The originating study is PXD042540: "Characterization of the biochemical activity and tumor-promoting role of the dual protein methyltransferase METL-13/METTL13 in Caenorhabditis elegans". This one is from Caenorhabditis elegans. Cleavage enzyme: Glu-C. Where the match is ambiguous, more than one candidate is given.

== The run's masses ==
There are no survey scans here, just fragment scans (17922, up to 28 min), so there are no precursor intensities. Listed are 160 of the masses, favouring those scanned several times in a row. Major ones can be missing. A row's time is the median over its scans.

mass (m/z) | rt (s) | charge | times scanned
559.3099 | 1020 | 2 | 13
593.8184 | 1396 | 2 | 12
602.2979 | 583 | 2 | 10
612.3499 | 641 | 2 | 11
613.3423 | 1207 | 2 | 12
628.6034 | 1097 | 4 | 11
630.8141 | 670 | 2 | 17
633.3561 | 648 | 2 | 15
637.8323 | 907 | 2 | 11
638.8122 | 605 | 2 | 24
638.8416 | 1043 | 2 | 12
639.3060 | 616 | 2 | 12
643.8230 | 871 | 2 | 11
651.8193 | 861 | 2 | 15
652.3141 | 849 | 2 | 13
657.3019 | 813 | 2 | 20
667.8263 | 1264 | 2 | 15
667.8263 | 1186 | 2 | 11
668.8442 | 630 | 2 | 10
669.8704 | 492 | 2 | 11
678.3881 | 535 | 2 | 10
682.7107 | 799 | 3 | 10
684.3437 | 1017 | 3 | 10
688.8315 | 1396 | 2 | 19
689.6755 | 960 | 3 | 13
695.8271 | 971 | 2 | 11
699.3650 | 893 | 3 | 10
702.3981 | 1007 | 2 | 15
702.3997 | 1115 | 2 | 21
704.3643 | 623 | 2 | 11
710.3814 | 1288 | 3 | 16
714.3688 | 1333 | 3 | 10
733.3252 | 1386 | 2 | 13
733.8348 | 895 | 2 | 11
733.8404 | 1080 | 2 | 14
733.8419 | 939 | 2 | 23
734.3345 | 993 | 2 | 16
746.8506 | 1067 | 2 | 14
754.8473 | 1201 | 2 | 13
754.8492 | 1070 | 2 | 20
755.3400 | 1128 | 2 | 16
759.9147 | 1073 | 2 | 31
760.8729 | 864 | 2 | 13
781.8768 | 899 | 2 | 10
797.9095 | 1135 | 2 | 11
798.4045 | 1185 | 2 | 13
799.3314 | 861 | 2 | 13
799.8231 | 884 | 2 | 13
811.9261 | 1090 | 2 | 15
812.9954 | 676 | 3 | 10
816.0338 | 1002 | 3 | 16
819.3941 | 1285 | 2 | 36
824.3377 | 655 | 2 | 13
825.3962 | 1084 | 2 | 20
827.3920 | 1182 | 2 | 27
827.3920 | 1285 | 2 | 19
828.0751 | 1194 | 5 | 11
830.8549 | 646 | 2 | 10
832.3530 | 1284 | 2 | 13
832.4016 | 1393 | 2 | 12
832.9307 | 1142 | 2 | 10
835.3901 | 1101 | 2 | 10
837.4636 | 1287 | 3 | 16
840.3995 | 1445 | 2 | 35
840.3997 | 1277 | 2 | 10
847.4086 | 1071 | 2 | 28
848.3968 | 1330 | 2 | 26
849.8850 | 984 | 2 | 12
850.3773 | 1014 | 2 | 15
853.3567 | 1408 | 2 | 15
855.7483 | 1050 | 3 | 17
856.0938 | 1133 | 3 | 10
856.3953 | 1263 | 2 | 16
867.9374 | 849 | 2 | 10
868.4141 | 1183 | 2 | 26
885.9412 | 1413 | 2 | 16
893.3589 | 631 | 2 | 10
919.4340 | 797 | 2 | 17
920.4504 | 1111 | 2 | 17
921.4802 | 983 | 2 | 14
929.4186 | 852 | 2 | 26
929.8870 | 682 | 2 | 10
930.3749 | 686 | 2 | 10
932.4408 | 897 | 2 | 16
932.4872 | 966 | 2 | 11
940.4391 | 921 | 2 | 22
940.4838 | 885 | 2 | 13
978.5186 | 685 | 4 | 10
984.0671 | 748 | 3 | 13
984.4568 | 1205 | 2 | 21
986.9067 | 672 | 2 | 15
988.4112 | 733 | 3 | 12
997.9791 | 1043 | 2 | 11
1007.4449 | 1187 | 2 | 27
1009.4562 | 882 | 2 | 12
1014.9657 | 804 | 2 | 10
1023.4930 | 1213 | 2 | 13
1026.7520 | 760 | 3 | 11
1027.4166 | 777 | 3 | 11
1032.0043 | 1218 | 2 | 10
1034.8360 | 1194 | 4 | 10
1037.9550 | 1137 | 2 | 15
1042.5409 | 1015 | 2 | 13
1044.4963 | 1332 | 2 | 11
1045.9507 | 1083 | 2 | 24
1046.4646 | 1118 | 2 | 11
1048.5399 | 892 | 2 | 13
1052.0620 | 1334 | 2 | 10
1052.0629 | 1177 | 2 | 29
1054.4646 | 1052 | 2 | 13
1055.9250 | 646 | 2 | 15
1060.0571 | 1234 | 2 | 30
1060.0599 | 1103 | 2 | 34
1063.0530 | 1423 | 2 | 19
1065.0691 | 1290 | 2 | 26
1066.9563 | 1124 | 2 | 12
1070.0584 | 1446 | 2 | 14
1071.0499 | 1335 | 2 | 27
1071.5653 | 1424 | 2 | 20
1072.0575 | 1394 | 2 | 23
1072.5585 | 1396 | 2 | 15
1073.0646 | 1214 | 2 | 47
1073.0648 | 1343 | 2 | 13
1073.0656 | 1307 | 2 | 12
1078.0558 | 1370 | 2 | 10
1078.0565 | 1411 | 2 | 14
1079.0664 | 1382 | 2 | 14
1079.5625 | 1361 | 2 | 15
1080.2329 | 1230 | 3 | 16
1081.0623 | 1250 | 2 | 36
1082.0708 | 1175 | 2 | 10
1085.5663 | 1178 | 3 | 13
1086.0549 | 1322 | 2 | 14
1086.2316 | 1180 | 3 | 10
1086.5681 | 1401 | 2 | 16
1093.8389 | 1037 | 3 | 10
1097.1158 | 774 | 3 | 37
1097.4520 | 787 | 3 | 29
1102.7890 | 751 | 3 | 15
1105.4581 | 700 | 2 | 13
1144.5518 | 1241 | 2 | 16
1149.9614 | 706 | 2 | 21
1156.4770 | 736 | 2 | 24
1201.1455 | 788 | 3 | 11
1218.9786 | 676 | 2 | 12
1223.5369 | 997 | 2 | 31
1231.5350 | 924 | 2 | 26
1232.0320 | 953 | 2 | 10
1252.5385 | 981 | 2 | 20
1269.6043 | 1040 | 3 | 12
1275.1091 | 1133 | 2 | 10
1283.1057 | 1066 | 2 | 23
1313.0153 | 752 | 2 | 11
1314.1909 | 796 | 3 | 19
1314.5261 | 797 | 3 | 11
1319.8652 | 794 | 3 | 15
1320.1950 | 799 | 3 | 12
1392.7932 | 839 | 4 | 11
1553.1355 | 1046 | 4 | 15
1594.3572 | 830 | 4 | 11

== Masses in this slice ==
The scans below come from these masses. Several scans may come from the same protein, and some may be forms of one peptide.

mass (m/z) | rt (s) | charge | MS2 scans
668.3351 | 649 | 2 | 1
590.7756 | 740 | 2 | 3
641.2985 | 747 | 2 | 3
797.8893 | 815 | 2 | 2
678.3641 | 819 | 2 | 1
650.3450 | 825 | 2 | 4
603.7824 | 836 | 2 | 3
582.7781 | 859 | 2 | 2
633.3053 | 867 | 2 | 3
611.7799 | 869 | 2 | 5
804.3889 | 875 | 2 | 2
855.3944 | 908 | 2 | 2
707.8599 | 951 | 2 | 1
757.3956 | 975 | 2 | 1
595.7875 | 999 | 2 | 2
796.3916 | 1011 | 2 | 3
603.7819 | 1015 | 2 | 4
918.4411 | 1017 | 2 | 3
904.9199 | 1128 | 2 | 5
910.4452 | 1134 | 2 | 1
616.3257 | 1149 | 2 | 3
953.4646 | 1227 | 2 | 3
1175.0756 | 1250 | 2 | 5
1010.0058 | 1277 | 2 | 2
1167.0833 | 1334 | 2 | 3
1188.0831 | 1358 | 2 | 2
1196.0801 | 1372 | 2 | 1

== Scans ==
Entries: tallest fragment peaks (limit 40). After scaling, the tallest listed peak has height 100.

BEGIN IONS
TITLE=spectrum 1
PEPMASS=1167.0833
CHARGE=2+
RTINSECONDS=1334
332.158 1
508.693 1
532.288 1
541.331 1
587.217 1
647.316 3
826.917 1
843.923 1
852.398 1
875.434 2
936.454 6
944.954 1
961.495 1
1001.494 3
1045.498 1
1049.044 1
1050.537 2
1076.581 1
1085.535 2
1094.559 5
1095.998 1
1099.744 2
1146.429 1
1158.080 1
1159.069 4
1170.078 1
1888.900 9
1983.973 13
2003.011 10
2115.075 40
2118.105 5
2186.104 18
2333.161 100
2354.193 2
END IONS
Likeliest peptide: TNVILSMDNSRNLDLDSIIAE
Chance of being right: 0.60
Not ruled out: TNVILSMDNNRSLDLDSIIAE, 0.30
Identified fragments, assuming the first: 647.316 [y6+]; 875.434 [y8+ +DL]; 541.331 [b5+]; 843.923 [b15++]; 1888.900 [b17+ +DS]; 944.954 [b17++]; 1001.494 [b18++ +I]; 2115.075 [b19+ +I]; 2186.104 [b20+ +A]; 1085.535 [y10-NH3+]; 1050.537 [y19-H2O++]; 1983.973 [b18-H2O+]; 1049.044 [b19-H2O++]; 1158.080 [precursor-H2O++]; 2333.161 [precursor+]

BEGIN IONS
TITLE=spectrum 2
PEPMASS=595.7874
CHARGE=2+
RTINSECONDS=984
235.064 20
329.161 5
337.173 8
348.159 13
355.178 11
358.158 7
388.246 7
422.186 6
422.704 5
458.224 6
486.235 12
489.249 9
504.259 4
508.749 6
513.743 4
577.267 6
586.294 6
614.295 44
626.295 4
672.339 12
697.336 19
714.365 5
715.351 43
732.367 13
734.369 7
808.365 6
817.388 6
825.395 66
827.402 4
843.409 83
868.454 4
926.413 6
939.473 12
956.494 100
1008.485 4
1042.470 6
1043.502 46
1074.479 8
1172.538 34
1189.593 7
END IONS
Likeliest peptide: [Delta:H(2)C(2)]-LSQMQTQISE
Chance of being right: 0.90
Not ruled out: none in contention
Identified fragments: 486.235 [b4+]; 614.295 [b5+ +Q]; 715.351 [b6+ +T]; 843.409 [b7+ +Q]; 956.494 [b8+ +I]; 1043.502 [b9+ +S]; 458.224 [y4-H2O+]; 697.336 [b6-H2O+]; 825.395 [b7-H2O+]; 939.473 [b8-NH3+]

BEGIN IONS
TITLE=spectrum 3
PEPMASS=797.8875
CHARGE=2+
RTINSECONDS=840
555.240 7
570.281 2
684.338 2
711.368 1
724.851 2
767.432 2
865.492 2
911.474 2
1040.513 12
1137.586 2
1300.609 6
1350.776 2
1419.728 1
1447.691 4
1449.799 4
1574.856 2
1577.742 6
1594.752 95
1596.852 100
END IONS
Likeliest peptide: TSTRTHNLEPYFE
Chance of being right: 0.90
Not ruled out: none in contention
Identified fragments: 555.240 [y4+]; 684.338 [b6+]; 911.474 [b8+ +NL]; 1040.513 [b9+ +E]; 1137.586 [b10+ +P]; 1300.609 [b11+ +Y]; 1447.691 [b12+ +F]; 1594.752 [precursor+]

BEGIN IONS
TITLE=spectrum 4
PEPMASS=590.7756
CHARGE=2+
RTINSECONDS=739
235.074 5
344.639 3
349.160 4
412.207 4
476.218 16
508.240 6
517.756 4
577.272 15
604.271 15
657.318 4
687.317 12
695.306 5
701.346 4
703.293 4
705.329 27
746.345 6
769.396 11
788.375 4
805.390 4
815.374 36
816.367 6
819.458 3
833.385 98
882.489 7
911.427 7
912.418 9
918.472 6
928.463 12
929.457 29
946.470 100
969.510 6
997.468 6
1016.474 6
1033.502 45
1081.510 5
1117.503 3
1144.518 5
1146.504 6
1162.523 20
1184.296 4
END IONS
Relative to scan 2, the neutral mass is about 10.02 Da lighter. Shifted by that mass: that scan's b4+ to 476.218, b5+ to 604.271, b6+ to 705.329, b7+ to 833.385, b8+ to 946.470.
Likeliest peptide: LSQM[Oxidation]QTQISE
Chance of being right: 0.98
Not ruled out: none in contention
Identified fragments: 476.218 [b4+]; 604.271 [b5+ +Q]; 705.329 [b6+ +T]; 833.385 [b7+ +Q]; 946.470 [b8+ +I]; 1033.502 [b9+ +S]; 687.317 [b6-H2O+]; 815.374 [b7-H2O+]; 816.367 [b7-NH3+]; 928.463 [b8-H2O+]; 969.510 [b9-CH4SO+]; 1016.474 [b9-NH3+]; 805.390 [a7+]; 918.472 [a8+]

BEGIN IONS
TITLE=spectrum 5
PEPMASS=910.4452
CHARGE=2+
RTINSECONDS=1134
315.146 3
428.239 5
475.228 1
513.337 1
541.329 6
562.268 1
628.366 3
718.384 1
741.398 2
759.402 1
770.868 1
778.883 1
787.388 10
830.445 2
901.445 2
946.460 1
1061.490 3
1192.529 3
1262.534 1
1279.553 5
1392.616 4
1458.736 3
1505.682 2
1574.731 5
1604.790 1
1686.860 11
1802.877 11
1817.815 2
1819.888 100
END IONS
Likeliest peptide: TNVILSMDNSRNLDLD
Chance of being right: 0.60
Not ruled out: TNVILSMDNNRSLDLD, 0.30
Identified fragments, assuming the first: 946.460 [y8+]; 1061.490 [y9+ +D]; 1192.529 [y10+ +M]; 1279.553 [y11+ +S]; 1392.616 [y12+ +L]; 1604.790 [y14+ +VI]; 541.329 [b5+]; 628.366 [b6+ +S]; 759.402 [b7+ +M]; 1458.736 [b13+]; 787.388 [b14++ +D]; 1686.860 [b15+ +L]; 1262.534 [y11-NH3+]; 741.398 [b7-H2O+]; 778.883 [b14-NH3++]; 513.337 [a5+]; 901.445 [precursor-H2O++]; 1819.888 [precursor+]

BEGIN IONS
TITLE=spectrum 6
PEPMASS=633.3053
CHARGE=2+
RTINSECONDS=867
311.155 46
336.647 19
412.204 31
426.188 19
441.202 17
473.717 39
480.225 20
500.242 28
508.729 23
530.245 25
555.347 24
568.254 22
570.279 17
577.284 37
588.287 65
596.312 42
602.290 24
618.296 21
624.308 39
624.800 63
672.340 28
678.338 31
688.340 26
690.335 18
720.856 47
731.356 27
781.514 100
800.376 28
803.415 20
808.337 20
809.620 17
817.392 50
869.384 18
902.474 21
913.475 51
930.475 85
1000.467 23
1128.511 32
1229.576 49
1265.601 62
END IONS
Likeliest peptide: LSQMQTQISET
Chance of being right: 0.85
Not ruled out: none in contention
Identified fragments: 577.284 [y5+]; 678.338 [y6+ +T]; 588.287 [b5+]; 817.392 [b7+ +TQ]; 930.475 [b8+ +I]; 570.279 [b5-H2O+]; 800.376 [b7-NH3+]; 1000.467 [b9-NH3+]; 624.308 [precursor-H2O++]; 624.800 [precursor-NH3++]

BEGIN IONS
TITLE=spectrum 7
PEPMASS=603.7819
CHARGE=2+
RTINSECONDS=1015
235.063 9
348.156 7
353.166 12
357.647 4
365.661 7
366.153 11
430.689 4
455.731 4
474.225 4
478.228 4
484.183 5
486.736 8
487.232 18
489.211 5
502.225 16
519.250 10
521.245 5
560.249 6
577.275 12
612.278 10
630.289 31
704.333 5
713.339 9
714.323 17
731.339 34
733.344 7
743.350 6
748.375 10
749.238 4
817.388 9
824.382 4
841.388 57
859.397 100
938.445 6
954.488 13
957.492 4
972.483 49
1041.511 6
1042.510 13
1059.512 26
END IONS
Against scan 2, the neutral mass is about 15.99 Da heavier. Shifted by that mass: that scan's b4+ to 502.225, b5+ to 630.289, b6+ to 731.339, b7+ to 859.397, b8+ to 972.483.
Likeliest peptide: [Acetyl]-LSQMQTQISE
Chance of being right: 0.80
Not ruled out: none in contention
Identified fragments: 577.275 [y5+]; 502.225 [b4+]; 630.289 [b5+ +Q]; 731.339 [b6+ +T]; 859.397 [b7+ +Q]; 972.483 [b8+ +I]; 1059.512 [b9+ +S]; 560.249 [y5-NH3+]; 612.278 [b5-H2O+]; 841.388 [b7-H2O+]; 1041.511 [b9-H2O+]; 489.211 [internal-QMQT]

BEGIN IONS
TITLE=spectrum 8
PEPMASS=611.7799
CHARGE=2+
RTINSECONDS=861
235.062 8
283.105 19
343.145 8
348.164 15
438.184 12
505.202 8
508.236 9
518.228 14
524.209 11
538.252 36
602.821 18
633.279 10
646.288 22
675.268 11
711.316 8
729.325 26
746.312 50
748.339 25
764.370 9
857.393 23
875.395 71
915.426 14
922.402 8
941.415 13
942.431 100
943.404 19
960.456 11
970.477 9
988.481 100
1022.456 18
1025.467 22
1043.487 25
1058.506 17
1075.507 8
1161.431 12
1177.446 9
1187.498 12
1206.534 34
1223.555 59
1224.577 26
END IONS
Compared with scan 4, the neutral mass is about 42.01 Da heavier. Moved by the same mass: scan 4's b4+ to 518.228, b5+ to 646.288, b7+ to 875.395, b8+ to 988.481, b9+ to 1075.507.
Likeliest peptide: [Acetyl]-LSQM[Oxidation]QTQISE
Chance of being right: 0.70
Not ruled out: none in contention
Identified fragments: 518.228 [b4+]; 646.288 [b5+ +Q]; 875.395 [b7+ +TQ]; 988.481 [b8+ +I]; 1075.507 [b9+ +S]; 729.325 [b6-H2O+]; 857.393 [b7-H2O+]; 970.477 [b8-H2O+]

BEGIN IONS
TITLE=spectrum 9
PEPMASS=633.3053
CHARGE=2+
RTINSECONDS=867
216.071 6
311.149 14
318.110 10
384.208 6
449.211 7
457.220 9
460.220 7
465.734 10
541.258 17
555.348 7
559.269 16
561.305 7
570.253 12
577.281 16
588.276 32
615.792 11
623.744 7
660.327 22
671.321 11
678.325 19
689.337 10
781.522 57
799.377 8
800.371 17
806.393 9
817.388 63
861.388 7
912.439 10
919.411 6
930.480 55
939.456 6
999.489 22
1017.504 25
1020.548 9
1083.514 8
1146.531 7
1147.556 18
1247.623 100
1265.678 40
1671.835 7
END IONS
Same precursor as scan 6 and at about the same time. Shared peaks include scan 6's b5+, b7+, b8+, y5+ and y6+.
Likeliest peptide: LSQMQTQISET
Chance of being right: 0.99
Not ruled out: none in contention
Identified fragments: 577.281 [y5+]; 678.325 [y6+ +T]; 806.393 [y7+ +Q]; 460.220 [b4+]; 588.276 [b5+ +Q]; 689.337 [b6+ +T]; 817.388 [b7+ +Q]; 930.480 [b8+ +I]; 1017.504 [b9+ +S]; 1146.531 [b10+ +E]; 559.269 [y5-H2O+]; 660.327 [y6-H2O+]; 919.411 [y8-H2O+]; 671.321 [b6-H2O+]; 799.377 [b7-H2O+]; 800.371 [b7-NH3+]; 999.489 [b9-H2O+]

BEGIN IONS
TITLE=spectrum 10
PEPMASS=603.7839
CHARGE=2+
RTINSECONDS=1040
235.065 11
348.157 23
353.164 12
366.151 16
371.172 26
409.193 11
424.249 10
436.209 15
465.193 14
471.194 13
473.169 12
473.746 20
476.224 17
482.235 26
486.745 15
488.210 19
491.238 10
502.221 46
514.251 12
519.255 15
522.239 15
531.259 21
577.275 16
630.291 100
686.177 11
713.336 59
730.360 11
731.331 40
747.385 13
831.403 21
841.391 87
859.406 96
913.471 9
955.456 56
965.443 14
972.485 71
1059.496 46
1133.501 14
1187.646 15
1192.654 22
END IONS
Relative to scan 2, this peptide measures about 15.99 Da heavier. Moved by the same mass: that scan's b4+ to 502.221, b5+ to 630.291, b6+ to 731.331, b7+ to 859.406, b8+ to 972.485.
Likeliest peptide: [Acetyl]-LSQMQTQISE
Chance of being right: 0.85
Not ruled out: none in contention
Identified fragments: 476.224 [y4+]; 577.275 [y5+ +T]; 502.221 [b4+]; 630.291 [b5+ +Q]; 731.331 [b6+ +T]; 859.406 [b7+ +Q]; 972.485 [b8+ +I]; 1059.496 [b9+ +S]; 713.336 [b6-H2O+]; 841.391 [b7-H2O+]; 955.456 [b8-NH3+]; 831.403 [a7+]

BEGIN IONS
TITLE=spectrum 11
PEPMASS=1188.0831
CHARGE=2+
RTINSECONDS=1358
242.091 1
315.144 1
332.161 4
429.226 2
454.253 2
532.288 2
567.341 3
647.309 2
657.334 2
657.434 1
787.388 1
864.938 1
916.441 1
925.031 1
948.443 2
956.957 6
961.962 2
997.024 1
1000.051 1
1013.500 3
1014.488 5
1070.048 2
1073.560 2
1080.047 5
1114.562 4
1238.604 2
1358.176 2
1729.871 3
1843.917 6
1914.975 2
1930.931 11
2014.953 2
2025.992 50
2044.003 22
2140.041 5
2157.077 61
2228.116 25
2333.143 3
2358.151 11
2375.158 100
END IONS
Likeliest peptide: [Delta:H(2)C(2)]-TNVILSM[Oxidation]DNNRSLDLDSIIAE
Chance of being right: 0.35
Not ruled out: none in contention
Identified fragments: 532.288 [y5+]; 567.341 [b5+]; 916.441 [b8+ +SM[Oxidation]D]; 864.938 [b15++]; 1843.917 [b16+ +D]; 1930.931 [b17+ +S]; 2044.003 [b18+ +I]; 2157.077 [b19+ +I]; 2228.116 [b20+ +A]; 1114.562 [b20++]; 956.957 [b17-H2O++]; 2025.992 [b18-H2O+]; 1013.500 [b18-H2O++]; 2140.041 [b19-NH3+]; 1070.048 [b19-H2O++]; 2375.158 [precursor+]

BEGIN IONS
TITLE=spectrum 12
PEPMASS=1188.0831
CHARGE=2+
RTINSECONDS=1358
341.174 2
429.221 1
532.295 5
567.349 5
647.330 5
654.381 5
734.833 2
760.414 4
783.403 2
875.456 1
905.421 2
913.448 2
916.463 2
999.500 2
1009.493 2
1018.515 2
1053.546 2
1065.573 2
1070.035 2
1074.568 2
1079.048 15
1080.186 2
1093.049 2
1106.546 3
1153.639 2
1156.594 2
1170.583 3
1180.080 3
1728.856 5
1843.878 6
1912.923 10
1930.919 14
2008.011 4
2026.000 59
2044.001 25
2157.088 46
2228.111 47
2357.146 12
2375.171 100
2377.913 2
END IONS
Likeliest peptide: unassigned

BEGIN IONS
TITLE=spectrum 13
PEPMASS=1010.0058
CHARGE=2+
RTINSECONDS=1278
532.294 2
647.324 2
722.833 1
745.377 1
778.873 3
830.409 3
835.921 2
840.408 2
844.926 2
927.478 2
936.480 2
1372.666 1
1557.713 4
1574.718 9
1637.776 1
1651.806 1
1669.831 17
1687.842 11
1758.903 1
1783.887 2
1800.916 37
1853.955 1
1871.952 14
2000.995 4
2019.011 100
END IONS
Likeliest peptide: ILSMDNSRNLDLDSIIAE
Chance of being right: 0.85
Not ruled out: none in contention
Identified fragments: 532.294 [y5+]; 647.324 [y6+ +D]; 1372.666 [b12+]; 1574.718 [b14+ +DS]; 1687.842 [b15+ +I]; 1800.916 [b16+ +I]; 1871.952 [b17+ +A]; 936.480 [b17++]; 1557.713 [b14-NH3+]; 778.873 [b14-H2O++]; 1669.831 [b15-H2O+]; 835.921 [b15-NH3++]; 1783.887 [b16-NH3+]; 1853.955 [b17-H2O+]; 927.478 [b17-H2O++]; 2019.011 [precursor+]

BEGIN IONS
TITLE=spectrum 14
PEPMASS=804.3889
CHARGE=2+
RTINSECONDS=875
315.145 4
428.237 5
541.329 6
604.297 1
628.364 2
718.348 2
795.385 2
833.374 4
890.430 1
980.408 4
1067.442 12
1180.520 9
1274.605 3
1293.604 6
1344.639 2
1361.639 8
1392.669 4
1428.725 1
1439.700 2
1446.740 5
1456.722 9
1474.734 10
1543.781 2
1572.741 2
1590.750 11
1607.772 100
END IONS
Likeliest peptide: TNVILSM[Oxidation]DNSRNLD
Chance of being right: 0.45
Not ruled out: TNVILSM[Oxidation]DNNRSLD, 0.45
Identified fragments, assuming the first: 604.297 [y5+]; 718.348 [y6+ +N]; 833.374 [y7+ +D]; 980.408 [y8+ +M[Oxidation]]; 1067.442 [y9+ +S]; 1180.520 [y10+ +L]; 1293.604 [y11+ +I]; 1392.669 [y12+ +V]; 541.329 [b5+]; 628.364 [b6+ +S]; 890.430 [b8+ +M[Oxidation]D]; 1361.639 [b12+]; 1474.734 [b13+ +L]; 1344.639 [b12-NH3+]; 1456.722 [b13-H2O+]; 1446.740 [a13+]; 795.385 [precursor-H2O++]; 1607.772 [precursor+]

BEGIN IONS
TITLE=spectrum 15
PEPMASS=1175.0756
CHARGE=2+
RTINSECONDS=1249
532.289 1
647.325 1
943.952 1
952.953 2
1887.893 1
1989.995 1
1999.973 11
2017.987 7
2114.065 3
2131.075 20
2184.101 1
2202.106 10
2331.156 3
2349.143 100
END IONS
Likeliest peptide: TNVILSM[Oxidation]DNNRSLDLDSIIAE
Chance of being right: 0.45
Not ruled out: TNVILSM[Oxidation]DNSRNLDLDSIIAE, 0.45
Identified fragments, assuming the first: 647.325 [y6+]; 952.953 [b17++]; 2017.987 [b18+ +I]; 2131.075 [b19+ +I]; 2202.106 [b20+ +A]; 943.952 [b17-H2O++]; 1999.973 [b18-H2O+]; 2184.101 [b20-H2O+]; 1989.995 [a18+]

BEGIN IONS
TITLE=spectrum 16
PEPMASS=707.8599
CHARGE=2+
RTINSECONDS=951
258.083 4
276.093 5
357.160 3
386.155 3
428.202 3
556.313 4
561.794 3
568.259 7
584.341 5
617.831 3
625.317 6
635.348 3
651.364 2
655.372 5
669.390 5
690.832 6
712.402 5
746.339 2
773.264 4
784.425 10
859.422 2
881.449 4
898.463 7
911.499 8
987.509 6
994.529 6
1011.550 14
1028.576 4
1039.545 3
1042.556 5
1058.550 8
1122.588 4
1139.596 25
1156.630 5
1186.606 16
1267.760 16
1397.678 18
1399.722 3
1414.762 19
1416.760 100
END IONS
Likeliest peptide: DLQAKLDNLQQE
Chance of being right: 0.99
Not ruled out: none in contention
Identified fragments: 746.339 [y6+]; 859.422 [y7+ +L]; 987.509 [y8+ +K]; 1058.550 [y9+ +A]; 1186.606 [y10+ +Q]; 556.313 [b5+]; 669.390 [b6+ +L]; 784.425 [b7+ +D]; 898.463 [b8+ +N]; 1011.550 [b9+ +L]; 1139.596 [b10+ +Q]; 881.449 [b8-NH3+]; 994.529 [b9-NH3+]; 1122.588 [b10-NH3+]; 561.794 [b10-NH3++]

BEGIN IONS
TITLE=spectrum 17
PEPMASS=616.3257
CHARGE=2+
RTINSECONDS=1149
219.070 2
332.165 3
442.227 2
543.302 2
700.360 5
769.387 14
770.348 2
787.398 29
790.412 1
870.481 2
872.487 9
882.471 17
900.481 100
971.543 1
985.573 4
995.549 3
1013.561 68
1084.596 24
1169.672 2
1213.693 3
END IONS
Likeliest peptide: RSLDLDSIIAE
Chance of being right: 0.99
Not ruled out: none in contention
Identified fragments: 700.360 [b6+]; 787.398 [b7+ +S]; 900.481 [b8+ +I]; 1013.561 [b9+ +I]; 1084.596 [b10+ +A]; 769.387 [b7-H2O+]; 882.471 [b8-H2O+]; 442.227 [b8-NH3++]; 995.549 [b9-H2O+]; 872.487 [a8+]; 985.573 [a9+]

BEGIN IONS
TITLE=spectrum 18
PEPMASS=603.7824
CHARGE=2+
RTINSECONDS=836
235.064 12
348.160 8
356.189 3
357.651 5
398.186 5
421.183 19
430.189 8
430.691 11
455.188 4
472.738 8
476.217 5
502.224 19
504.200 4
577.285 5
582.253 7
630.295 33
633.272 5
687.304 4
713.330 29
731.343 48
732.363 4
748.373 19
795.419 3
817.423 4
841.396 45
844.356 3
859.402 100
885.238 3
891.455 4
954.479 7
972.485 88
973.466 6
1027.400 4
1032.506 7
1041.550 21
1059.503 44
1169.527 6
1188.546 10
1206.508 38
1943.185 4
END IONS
Compared with scan 2, this peptide measures about 15.99 Da heavier. Moved by the same mass: scan 2's b5+ to 630.295, b6+ to 731.343, b7+ to 859.402, b8+ to 972.485.
Likeliest peptide: [Delta:H(2)C(2)]-LSQM[Oxidation]QTQISE
Chance of being right: 0.70
Not ruled out: none in contention
Identified fragments: 577.285 [y5+]; 630.295 [b5+]; 731.343 [b6+ +T]; 859.402 [b7+ +Q]; 972.485 [b8+ +I]; 713.330 [b6-H2O+]; 841.396 [b7-H2O+]; 954.479 [b8-H2O+]

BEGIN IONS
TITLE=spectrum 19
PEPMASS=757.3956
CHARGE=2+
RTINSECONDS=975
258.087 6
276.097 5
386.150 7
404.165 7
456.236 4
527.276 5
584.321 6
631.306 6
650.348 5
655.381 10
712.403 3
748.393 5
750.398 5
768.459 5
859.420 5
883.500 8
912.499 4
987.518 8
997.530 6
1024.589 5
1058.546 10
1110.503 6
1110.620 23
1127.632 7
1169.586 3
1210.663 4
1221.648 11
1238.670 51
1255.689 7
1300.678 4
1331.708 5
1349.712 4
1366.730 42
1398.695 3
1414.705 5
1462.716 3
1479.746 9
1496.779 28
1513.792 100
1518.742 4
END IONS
Relative to scan 16, this peptide measures about 99.07 Da heavier. The peaks in common include that scan's y7+, y8+ and y9+. Shifted by that mass: scan 16's b5+ to 655.381 (b6+ here), b6+ to 768.459 (b7+ here), b7+ to 883.500 (b8+ here), b8+ to 997.530 (b9+ here), b9+ to 1110.620 (b10+ here).
Likeliest peptide: VDLQAKLDNLQQE
Chance of being right: 0.99
Not ruled out: none in contention
Identified fragments: 631.306 [y5+]; 859.420 [y7+ +LD]; 987.518 [y8+ +K]; 1058.546 [y9+ +A]; 650.348 [y11++ +LQ]; 1414.705 [y12+ +D]; 527.276 [b5+]; 655.381 [b6+ +K]; 768.459 [b7+ +L]; 883.500 [b8+ +D]; 997.530 [b9+ +N]; 1110.620 [b10+ +L]; 1238.670 [b11+ +Q]; 1366.730 [b12+ +Q]; 1169.586 [y10-NH3+]; 1221.648 [b11-NH3+]; 1349.712 [b12-NH3+]; 748.393 [precursor-H2O++]; 1513.792 [precursor+]

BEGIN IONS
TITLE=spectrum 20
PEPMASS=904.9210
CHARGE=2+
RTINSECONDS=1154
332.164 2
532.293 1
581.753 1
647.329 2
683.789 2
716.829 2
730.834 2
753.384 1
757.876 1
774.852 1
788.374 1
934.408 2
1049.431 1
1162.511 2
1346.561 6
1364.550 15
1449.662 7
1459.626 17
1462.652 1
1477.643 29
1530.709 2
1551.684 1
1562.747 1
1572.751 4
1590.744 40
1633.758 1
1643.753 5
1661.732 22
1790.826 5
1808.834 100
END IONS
Against scan 13, the neutral mass is about 210.17 Da lighter. The peaks in common include scan 13's y5+ and y6+. Moved by the same mass: that scan's b12+ to 1162.511 (b10+ here), b14+ to 1364.550 (b12+ here), b15+ to 1477.643 (b13+ here), b16+ to 1590.744 (b14+ here).
Likeliest peptide: SM[Oxidation]DNSRNLDLDSIIAE
Chance of being right: 0.80
Not ruled out: SM[Oxidation]DNNRSLDLDSIIAE, 0.05
Identified fragments, assuming the first: 532.293 [y5+]; 647.329 [y6+ +D]; 934.408 [b8+]; 1049.431 [b9+ +D]; 1162.511 [b10+ +L]; 581.753 [b10++]; 1364.550 [b12+ +DS]; 1477.643 [b13+ +I]; 1590.744 [b14+ +I]; 1346.561 [b12-H2O+]; 1459.626 [b13-H2O+]; 730.834 [b13-NH3++]; 1572.751 [b14-H2O+]; 1643.753 [b15-H2O+]; 1449.662 [a13+]; 1562.747 [a14+]; 1808.834 [precursor+]

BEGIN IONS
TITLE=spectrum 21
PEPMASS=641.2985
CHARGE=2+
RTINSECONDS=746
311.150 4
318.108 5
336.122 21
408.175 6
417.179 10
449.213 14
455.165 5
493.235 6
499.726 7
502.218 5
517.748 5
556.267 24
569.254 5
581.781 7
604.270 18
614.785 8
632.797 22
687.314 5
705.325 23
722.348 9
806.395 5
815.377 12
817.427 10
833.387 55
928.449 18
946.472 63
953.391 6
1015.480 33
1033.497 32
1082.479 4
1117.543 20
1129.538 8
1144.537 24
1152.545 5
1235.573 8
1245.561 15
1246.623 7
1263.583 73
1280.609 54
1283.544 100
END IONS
Against scan 6, the neutral mass is about 15.99 Da heavier. Moved by the same mass: that scan's b5+ to 604.270, b7+ to 833.387, b8+ to 946.472.
Likeliest peptide: LSQM[Oxidation]QTQISET
Chance of being right: 0.99
Not ruled out: none in contention
Identified fragments: 806.395 [y7+]; 604.270 [b5+]; 705.325 [b6+ +T]; 833.387 [b7+ +Q]; 946.472 [b8+ +I]; 1033.497 [b9+ +S]; 687.314 [b6-H2O+]; 815.377 [b7-H2O+]; 928.449 [b8-H2O+]; 1015.480 [b9-H2O+]; 1144.537 [b10-H2O+]; 632.797 [precursor-NH3++]

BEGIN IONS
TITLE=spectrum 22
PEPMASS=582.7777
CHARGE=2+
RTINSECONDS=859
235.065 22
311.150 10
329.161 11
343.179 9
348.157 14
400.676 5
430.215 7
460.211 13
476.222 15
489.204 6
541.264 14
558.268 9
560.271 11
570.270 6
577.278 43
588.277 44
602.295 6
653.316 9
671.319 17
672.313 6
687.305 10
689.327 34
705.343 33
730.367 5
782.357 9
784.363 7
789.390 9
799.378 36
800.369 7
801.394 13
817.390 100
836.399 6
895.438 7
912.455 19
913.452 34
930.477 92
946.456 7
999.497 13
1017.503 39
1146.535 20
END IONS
Relative to scan 4, this peptide measures about 16.00 Da lighter. Moved by the same mass: that scan's b5+ to 588.277, b6+ to 689.327, b7+ to 817.390, b8+ to 930.477, b9+ to 1017.503.
Likeliest peptide: LSQMQTQISE
Chance of being right: 0.99
Not ruled out: none in contention
Identified fragments: 577.278 [y5+]; 705.343 [y6+ +Q]; 588.277 [b5+]; 689.327 [b6+ +T]; 817.390 [b7+ +Q]; 930.477 [b8+ +I]; 1017.503 [b9+ +S]; 570.270 [b5-H2O+]; 671.319 [b6-H2O+]; 672.313 [b6-NH3+]; 799.378 [b7-H2O+]; 800.369 [b7-NH3+]; 912.455 [b8-H2O+]; 913.452 [b8-NH3+]; 999.497 [b9-H2O+]; 789.390 [a7+]

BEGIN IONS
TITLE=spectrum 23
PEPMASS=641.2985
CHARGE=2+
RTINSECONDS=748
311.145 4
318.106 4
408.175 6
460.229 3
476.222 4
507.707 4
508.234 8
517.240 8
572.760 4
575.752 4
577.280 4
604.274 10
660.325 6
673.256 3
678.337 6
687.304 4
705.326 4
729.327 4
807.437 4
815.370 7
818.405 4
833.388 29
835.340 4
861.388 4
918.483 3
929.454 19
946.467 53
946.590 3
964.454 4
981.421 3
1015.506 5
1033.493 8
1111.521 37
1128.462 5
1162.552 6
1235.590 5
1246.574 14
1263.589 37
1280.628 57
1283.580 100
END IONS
The same precursor as scan 21 and at about the same time. Recurring here: that scan's b5+, b6+, b7+, b8+ and b9+.
Likeliest peptide: LSQM[Oxidation]QTQISET
Chance of being right: 0.99
Not ruled out: none in contention
Identified fragments: 577.280 [y5+]; 678.337 [y6+ +T]; 476.222 [b4+]; 604.274 [b5+ +Q]; 705.326 [b6+ +T]; 833.388 [b7+ +Q]; 946.467 [b8+ +I]; 1033.493 [b9+ +S]; 1162.552 [b10+ +E]; 660.325 [y6-H2O+]; 687.304 [b6-H2O+]; 815.370 [b7-H2O+]; 929.454 [b8-NH3+]; 1015.506 [b9-H2O+]

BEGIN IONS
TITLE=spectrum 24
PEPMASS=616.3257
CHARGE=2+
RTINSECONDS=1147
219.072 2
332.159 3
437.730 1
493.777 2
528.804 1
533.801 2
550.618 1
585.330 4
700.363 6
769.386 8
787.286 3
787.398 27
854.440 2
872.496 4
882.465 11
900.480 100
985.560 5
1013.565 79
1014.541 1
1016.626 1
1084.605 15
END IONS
The same precursor as scan 17 and at about the same time. Recurring here: that scan's b6+, b7+, b8+, b9+ and b10+.
Likeliest peptide: RSLDLDSIIAE
Chance of being right: 0.99
Not ruled out: none in contention
Identified fragments: 585.330 [b5+]; 700.363 [b6+ +D]; 787.398 [b7+ +S]; 900.480 [b8+ +I]; 1013.565 [b9+ +I]; 1084.605 [b10+ +A]; 769.386 [b7-H2O+]; 882.465 [b8-H2O+]; 533.801 [b10-H2O++]

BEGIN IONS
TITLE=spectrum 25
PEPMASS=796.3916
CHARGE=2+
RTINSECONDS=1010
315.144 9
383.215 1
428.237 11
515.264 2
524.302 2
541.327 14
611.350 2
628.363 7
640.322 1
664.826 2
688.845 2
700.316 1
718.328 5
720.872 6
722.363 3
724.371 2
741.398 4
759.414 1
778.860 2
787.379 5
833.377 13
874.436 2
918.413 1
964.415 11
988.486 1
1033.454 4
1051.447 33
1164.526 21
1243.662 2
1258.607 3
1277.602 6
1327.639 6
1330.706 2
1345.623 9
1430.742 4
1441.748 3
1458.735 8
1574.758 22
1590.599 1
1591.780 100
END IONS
Likeliest peptide: TNVILSMDNSRNLD
Chance of being right: 0.75
Not ruled out: TNVILSMDNNRSLD, 0.10
Identified fragments, assuming the first: 833.377 [y7+]; 964.415 [y8+ +M]; 1051.447 [y9+ +S]; 1164.526 [y10+ +L]; 1277.602 [y11+ +I]; 688.845 [y12++ +V]; 541.327 [b5+]; 628.363 [b6+ +S]; 759.414 [b7+ +M]; 874.436 [b8+ +D]; 988.486 [b9+ +N]; 1458.735 [b13+]; 1033.454 [y9-H2O+]; 524.302 [b5-NH3+]; 611.350 [b6-NH3+]; 741.398 [b7-H2O+]; 1327.639 [b12-H2O+]; 664.826 [b12-NH3++]; 720.872 [b13-H2O++]; 1430.742 [a13+]; 787.379 [precursor-H2O++]; 1591.780 [precursor+]

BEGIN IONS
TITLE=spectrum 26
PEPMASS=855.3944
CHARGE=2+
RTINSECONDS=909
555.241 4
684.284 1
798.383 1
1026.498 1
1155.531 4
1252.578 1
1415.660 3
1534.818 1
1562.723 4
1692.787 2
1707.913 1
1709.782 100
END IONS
Against scan 3, the neutral mass is about 115.01 Da heavier. Recurring here: scan 3's y4+. Shifted by that mass: that scan's b8+ to 1026.498 (b9+ here), b9+ to 1155.531 (b10+ here), b10+ to 1252.578 (b11+ here), b12+ to 1562.723 (b13+ here).
Likeliest peptide: DTSTRTHNLEPYFE
Chance of being right: 0.90
Not ruled out: none in contention
Identified fragments: 555.241 [y4+]; 684.284 [y5+ +E]; 1026.498 [b9+]; 1155.531 [b10+ +E]; 1252.578 [b11+ +P]; 1415.660 [b12+ +Y]; 1562.723 [b13+ +F]

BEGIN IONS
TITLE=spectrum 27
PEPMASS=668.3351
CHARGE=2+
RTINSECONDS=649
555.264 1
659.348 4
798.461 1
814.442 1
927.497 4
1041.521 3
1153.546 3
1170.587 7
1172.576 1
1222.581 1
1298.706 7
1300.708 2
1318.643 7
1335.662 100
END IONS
Likeliest peptide: INKRTNAENEF
Chance of being right: 0.90
Not ruled out: none in contention
Identified fragments: 1222.581 [y10+]; 798.461 [b7+]; 927.497 [b8+ +E]; 1170.587 [b10+ +NE]; 1153.546 [b10-NH3+]; 1335.662 [precursor+]

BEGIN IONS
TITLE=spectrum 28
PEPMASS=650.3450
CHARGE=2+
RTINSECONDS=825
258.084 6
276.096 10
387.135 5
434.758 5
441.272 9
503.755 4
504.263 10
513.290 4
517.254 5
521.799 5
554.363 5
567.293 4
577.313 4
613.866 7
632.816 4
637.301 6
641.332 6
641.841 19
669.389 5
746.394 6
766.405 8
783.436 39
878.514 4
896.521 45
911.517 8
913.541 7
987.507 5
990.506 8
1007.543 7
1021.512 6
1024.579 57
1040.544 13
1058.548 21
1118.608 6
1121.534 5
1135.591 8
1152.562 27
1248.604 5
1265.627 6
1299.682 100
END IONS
Relative to scan 16, the neutral mass is about 115.03 Da lighter. The peaks in common include that scan's y8+ and y9+. Shifted by that mass: scan 16's b6+ to 554.363 (b5+ here), b7+ to 669.389 (b6+ here), b8+ to 783.436 (b7+ here), b9+ to 896.521 (b8+ here), b10+ to 1024.579 (b9+ here).
Likeliest peptide: LQAKLDNLQQE
Chance of being right: 0.99
Not ruled out: none in contention
Identified fragments: 517.254 [y4+]; 987.507 [y8+]; 1058.548 [y9+ +A]; 554.363 [b5+]; 669.389 [b6+ +D]; 783.436 [b7+ +N]; 896.521 [b8+ +L]; 1024.579 [b9+ +Q]; 1040.544 [y9-H2O+]; 766.405 [b7-NH3+]; 878.514 [b8-H2O+]; 1007.543 [b9-NH3+]; 1135.591 [b10-NH3+]; 641.332 [precursor-H2O++]; 641.841 [precursor-NH3++]; 1299.682 [precursor+]

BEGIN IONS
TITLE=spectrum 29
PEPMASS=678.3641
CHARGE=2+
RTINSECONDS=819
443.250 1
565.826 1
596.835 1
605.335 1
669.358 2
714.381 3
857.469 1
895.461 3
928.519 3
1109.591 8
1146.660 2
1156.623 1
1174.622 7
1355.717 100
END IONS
Likeliest peptide: FVTIKKDVDGAY
Chance of being right: 0.60
Not ruled out: none in contention
Identified fragments: 895.461 [y8+]; 1109.591 [y10+ +TI]; 1156.623 [b11-H2O+]; 669.358 [precursor-H2O++]; 1355.717 [precursor+]

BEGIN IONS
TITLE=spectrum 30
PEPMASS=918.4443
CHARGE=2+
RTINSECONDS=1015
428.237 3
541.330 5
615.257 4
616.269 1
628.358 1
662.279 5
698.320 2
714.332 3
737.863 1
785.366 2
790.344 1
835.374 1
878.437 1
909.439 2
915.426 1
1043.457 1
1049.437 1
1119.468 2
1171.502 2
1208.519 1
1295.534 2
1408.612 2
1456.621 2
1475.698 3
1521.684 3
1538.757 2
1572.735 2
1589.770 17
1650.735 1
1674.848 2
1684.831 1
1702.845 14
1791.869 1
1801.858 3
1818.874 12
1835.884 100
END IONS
Likeliest peptide: TNVILSM[Oxidation]DNSRNLDLD
Chance of being right: 0.80
Not ruled out: TNVILSM[Oxidation]DNNRSLDLD, 0.05
Identified fragments, assuming the first: 1208.519 [y10+]; 1295.534 [y11+ +S]; 1408.612 [y12+ +L]; 1521.684 [y13+ +I]; 541.330 [b5+]; 628.358 [b6+ +S]; 737.863 [b13++]; 1589.770 [b14+ +D]; 1702.845 [b15+ +L]; 1043.457 [y9-H2O+]; 1572.735 [b14-NH3+]; 1684.831 [b15-H2O+]; 909.439 [precursor-H2O++]

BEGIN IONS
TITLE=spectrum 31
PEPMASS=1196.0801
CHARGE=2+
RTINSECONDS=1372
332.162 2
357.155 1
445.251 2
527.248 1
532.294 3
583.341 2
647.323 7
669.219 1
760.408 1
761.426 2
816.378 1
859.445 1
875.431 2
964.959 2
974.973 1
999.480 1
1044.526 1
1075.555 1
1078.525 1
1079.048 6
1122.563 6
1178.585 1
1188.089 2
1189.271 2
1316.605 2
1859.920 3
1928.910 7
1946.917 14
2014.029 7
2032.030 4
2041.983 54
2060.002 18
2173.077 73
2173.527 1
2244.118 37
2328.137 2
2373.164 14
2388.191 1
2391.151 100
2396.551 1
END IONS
Compared with scan 17, the neutral mass is about 1159.51 Da heavier. Moved by the same mass: scan 17's b7+ to 1946.917 (b17+ here), b8+ to 2060.002 (b18+ here), b9+ to 2173.077 (b19+ here), b10+ to 2244.118 (b20+ here).
Likeliest peptide: [Acetyl]-TNVILSM[Oxidation]DNNRSLDLDSIIAE
Chance of being right: 0.70
Not ruled out: none in contention
Identified fragments: 532.294 [y5+]; 647.323 [y6+ +D]; 760.408 [y7+ +L]; 875.431 [y8+ +D]; 1075.555 [y10+ +SL]; 583.341 [b5+]; 1316.605 [b11+]; 816.378 [b14++ +SLD]; 1946.917 [b17+ +LDS]; 2060.002 [b18+ +I]; 2173.077 [b19+ +I]; 2244.118 [b20+ +A]; 1122.563 [b20++]; 1928.910 [b17-H2O+]; 964.959 [b17-H2O++]; 2041.983 [b18-H2O+]; 1078.525 [b19-NH3++]

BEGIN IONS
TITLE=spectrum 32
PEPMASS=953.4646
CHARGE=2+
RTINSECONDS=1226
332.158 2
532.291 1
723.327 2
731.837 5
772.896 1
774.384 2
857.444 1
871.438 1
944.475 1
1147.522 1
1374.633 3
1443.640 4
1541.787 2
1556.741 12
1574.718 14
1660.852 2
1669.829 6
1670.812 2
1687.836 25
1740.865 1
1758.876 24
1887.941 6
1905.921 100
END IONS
Against scan 13, this peptide measures about 113.08 Da lighter. Shared peaks include scan 13's y5+. Moved by the same mass: scan 13's b16+ to 1687.836 (b15+ here), b17+ to 1758.876 (b16+ here).
Likeliest peptide: LSMDNSRNLDLDSIIAE
Chance of being right: 0.85
Not ruled out: none in contention
Identified fragments: 532.291 [y5+]; 332.158 [b3+ +LSM]; 1374.633 [b12+]; 1574.718 [b14+ +SI]; 1687.836 [b15+ +I]; 1758.876 [b16+ +A]; 1443.640 [b13-H2O+]; 1556.741 [b14-H2O+]; 1669.829 [b15-H2O+]; 1670.812 [b15-NH3+]; 1740.865 [b16-H2O+]; 871.438 [b16-NH3++]; 944.475 [precursor-H2O++]; 1905.921 [precursor+]

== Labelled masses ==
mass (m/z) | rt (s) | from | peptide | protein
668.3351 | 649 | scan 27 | INKRTNAENEF | KRT1 of Homo sapiens (or a close relative), a contaminant
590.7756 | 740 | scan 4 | LSQM[Oxidation]QTQISE | KRT1 of Homo sapiens (or a close relative), a contaminant
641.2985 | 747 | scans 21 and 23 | LSQM[Oxidation]QTQISET | KRT1 of Homo sapiens (or a close relative), a contaminant
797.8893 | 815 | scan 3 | TSTRTHNLEPYFE | KRT1 of Homo sapiens (or a close relative), a contaminant
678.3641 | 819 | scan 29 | FVTIKKDVDGAY (uncertain) | KRT1 of Homo sapiens (or a close relative), a contaminant, if the peptide is right
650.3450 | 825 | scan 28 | LQAKLDNLQQE | KRT1 of Homo sapiens (or a close relative), a contaminant
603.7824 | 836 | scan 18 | [Delta:H(2)C(2)]-LSQM[Oxidation]QTQISE (uncertain) | KRT1 of Homo sapiens (or a close relative), a contaminant, if the peptide is right
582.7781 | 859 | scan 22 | LSQMQTQISE | KRT1 of Homo sapiens (or a close relative), a contaminant
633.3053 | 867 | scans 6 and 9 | LSQMQTQISET | KRT1 of Homo sapiens (or a close relative), a contaminant
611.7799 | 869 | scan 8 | [Acetyl]-LSQM[Oxidation]QTQISE (uncertain) | KRT1 of Homo sapiens (or a close relative), a contaminant, if the peptide is right
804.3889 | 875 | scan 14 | TNVILSM[Oxidation]DNSRNLD (only a guess) | -
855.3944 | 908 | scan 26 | DTSTRTHNLEPYFE | KRT1 of Homo sapiens (or a close relative), a contaminant
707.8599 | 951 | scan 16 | DLQAKLDNLQQE | KRT1 of Homo sapiens (or a close relative), a contaminant
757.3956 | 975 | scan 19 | VDLQAKLDNLQQE | KRT1 of Homo sapiens (or a close relative), a contaminant
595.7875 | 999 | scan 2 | [Delta:H(2)C(2)]-LSQMQTQISE | KRT1 of Homo sapiens (or a close relative), a contaminant
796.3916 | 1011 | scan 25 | TNVILSMDNSRNLD (uncertain) | -
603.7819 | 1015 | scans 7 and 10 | [Acetyl]-LSQMQTQISE | KRT1 of Homo sapiens (or a close relative), a contaminant
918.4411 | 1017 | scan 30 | TNVILSM[Oxidation]DNSRNLDLD (uncertain) | -
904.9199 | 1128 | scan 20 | SM[Oxidation]DNSRNLDLDSIIAE (uncertain) | -
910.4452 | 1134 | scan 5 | TNVILSMDNSRNLDLD (uncertain) | -
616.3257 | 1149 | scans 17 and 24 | RSLDLDSIIAE | KRT1 of Homo sapiens (or a close relative), a contaminant
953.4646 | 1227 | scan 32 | LSMDNSRNLDLDSIIAE | -
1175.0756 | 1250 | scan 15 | TNVILSM[Oxidation]DNNRSLDLDSIIAE (only a guess) | KRT1 of Homo sapiens (or a close relative), a contaminant, if the peptide is right
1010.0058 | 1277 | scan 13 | ILSMDNSRNLDLDSIIAE | -
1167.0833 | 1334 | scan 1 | TNVILSMDNSRNLDLDSIIAE (uncertain) | -
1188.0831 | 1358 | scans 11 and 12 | [Delta:H(2)C(2)]-TNVILSM[Oxidation]DNNRSLDLDSIIAE (only a guess) | KRT1 of Homo sapiens (or a close relative), a contaminant, if the peptide is right
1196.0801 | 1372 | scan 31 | [Acetyl]-TNVILSM[Oxidation]DNNRSLDLDSIIAE (uncertain) | KRT1 of Homo sapiens (or a close relative), a contaminant, if the peptide is right

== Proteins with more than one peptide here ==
- Scans 2, 3, 4, 6, 9, 10, 16, 17, 19, 21, 22, 23, 24, 26, 27 and 28: 9 peptides of Keratin, type II cytoskeletal 1 (KRT1, P04264, Homo sapiens), a common contaminant. These scans cover residues 219-232, 274-284, 299-311, 323-333 and 343-353 of its 644 residues. Scans 7, 8, 11, 15, 18, 29 and 31 may belong here too.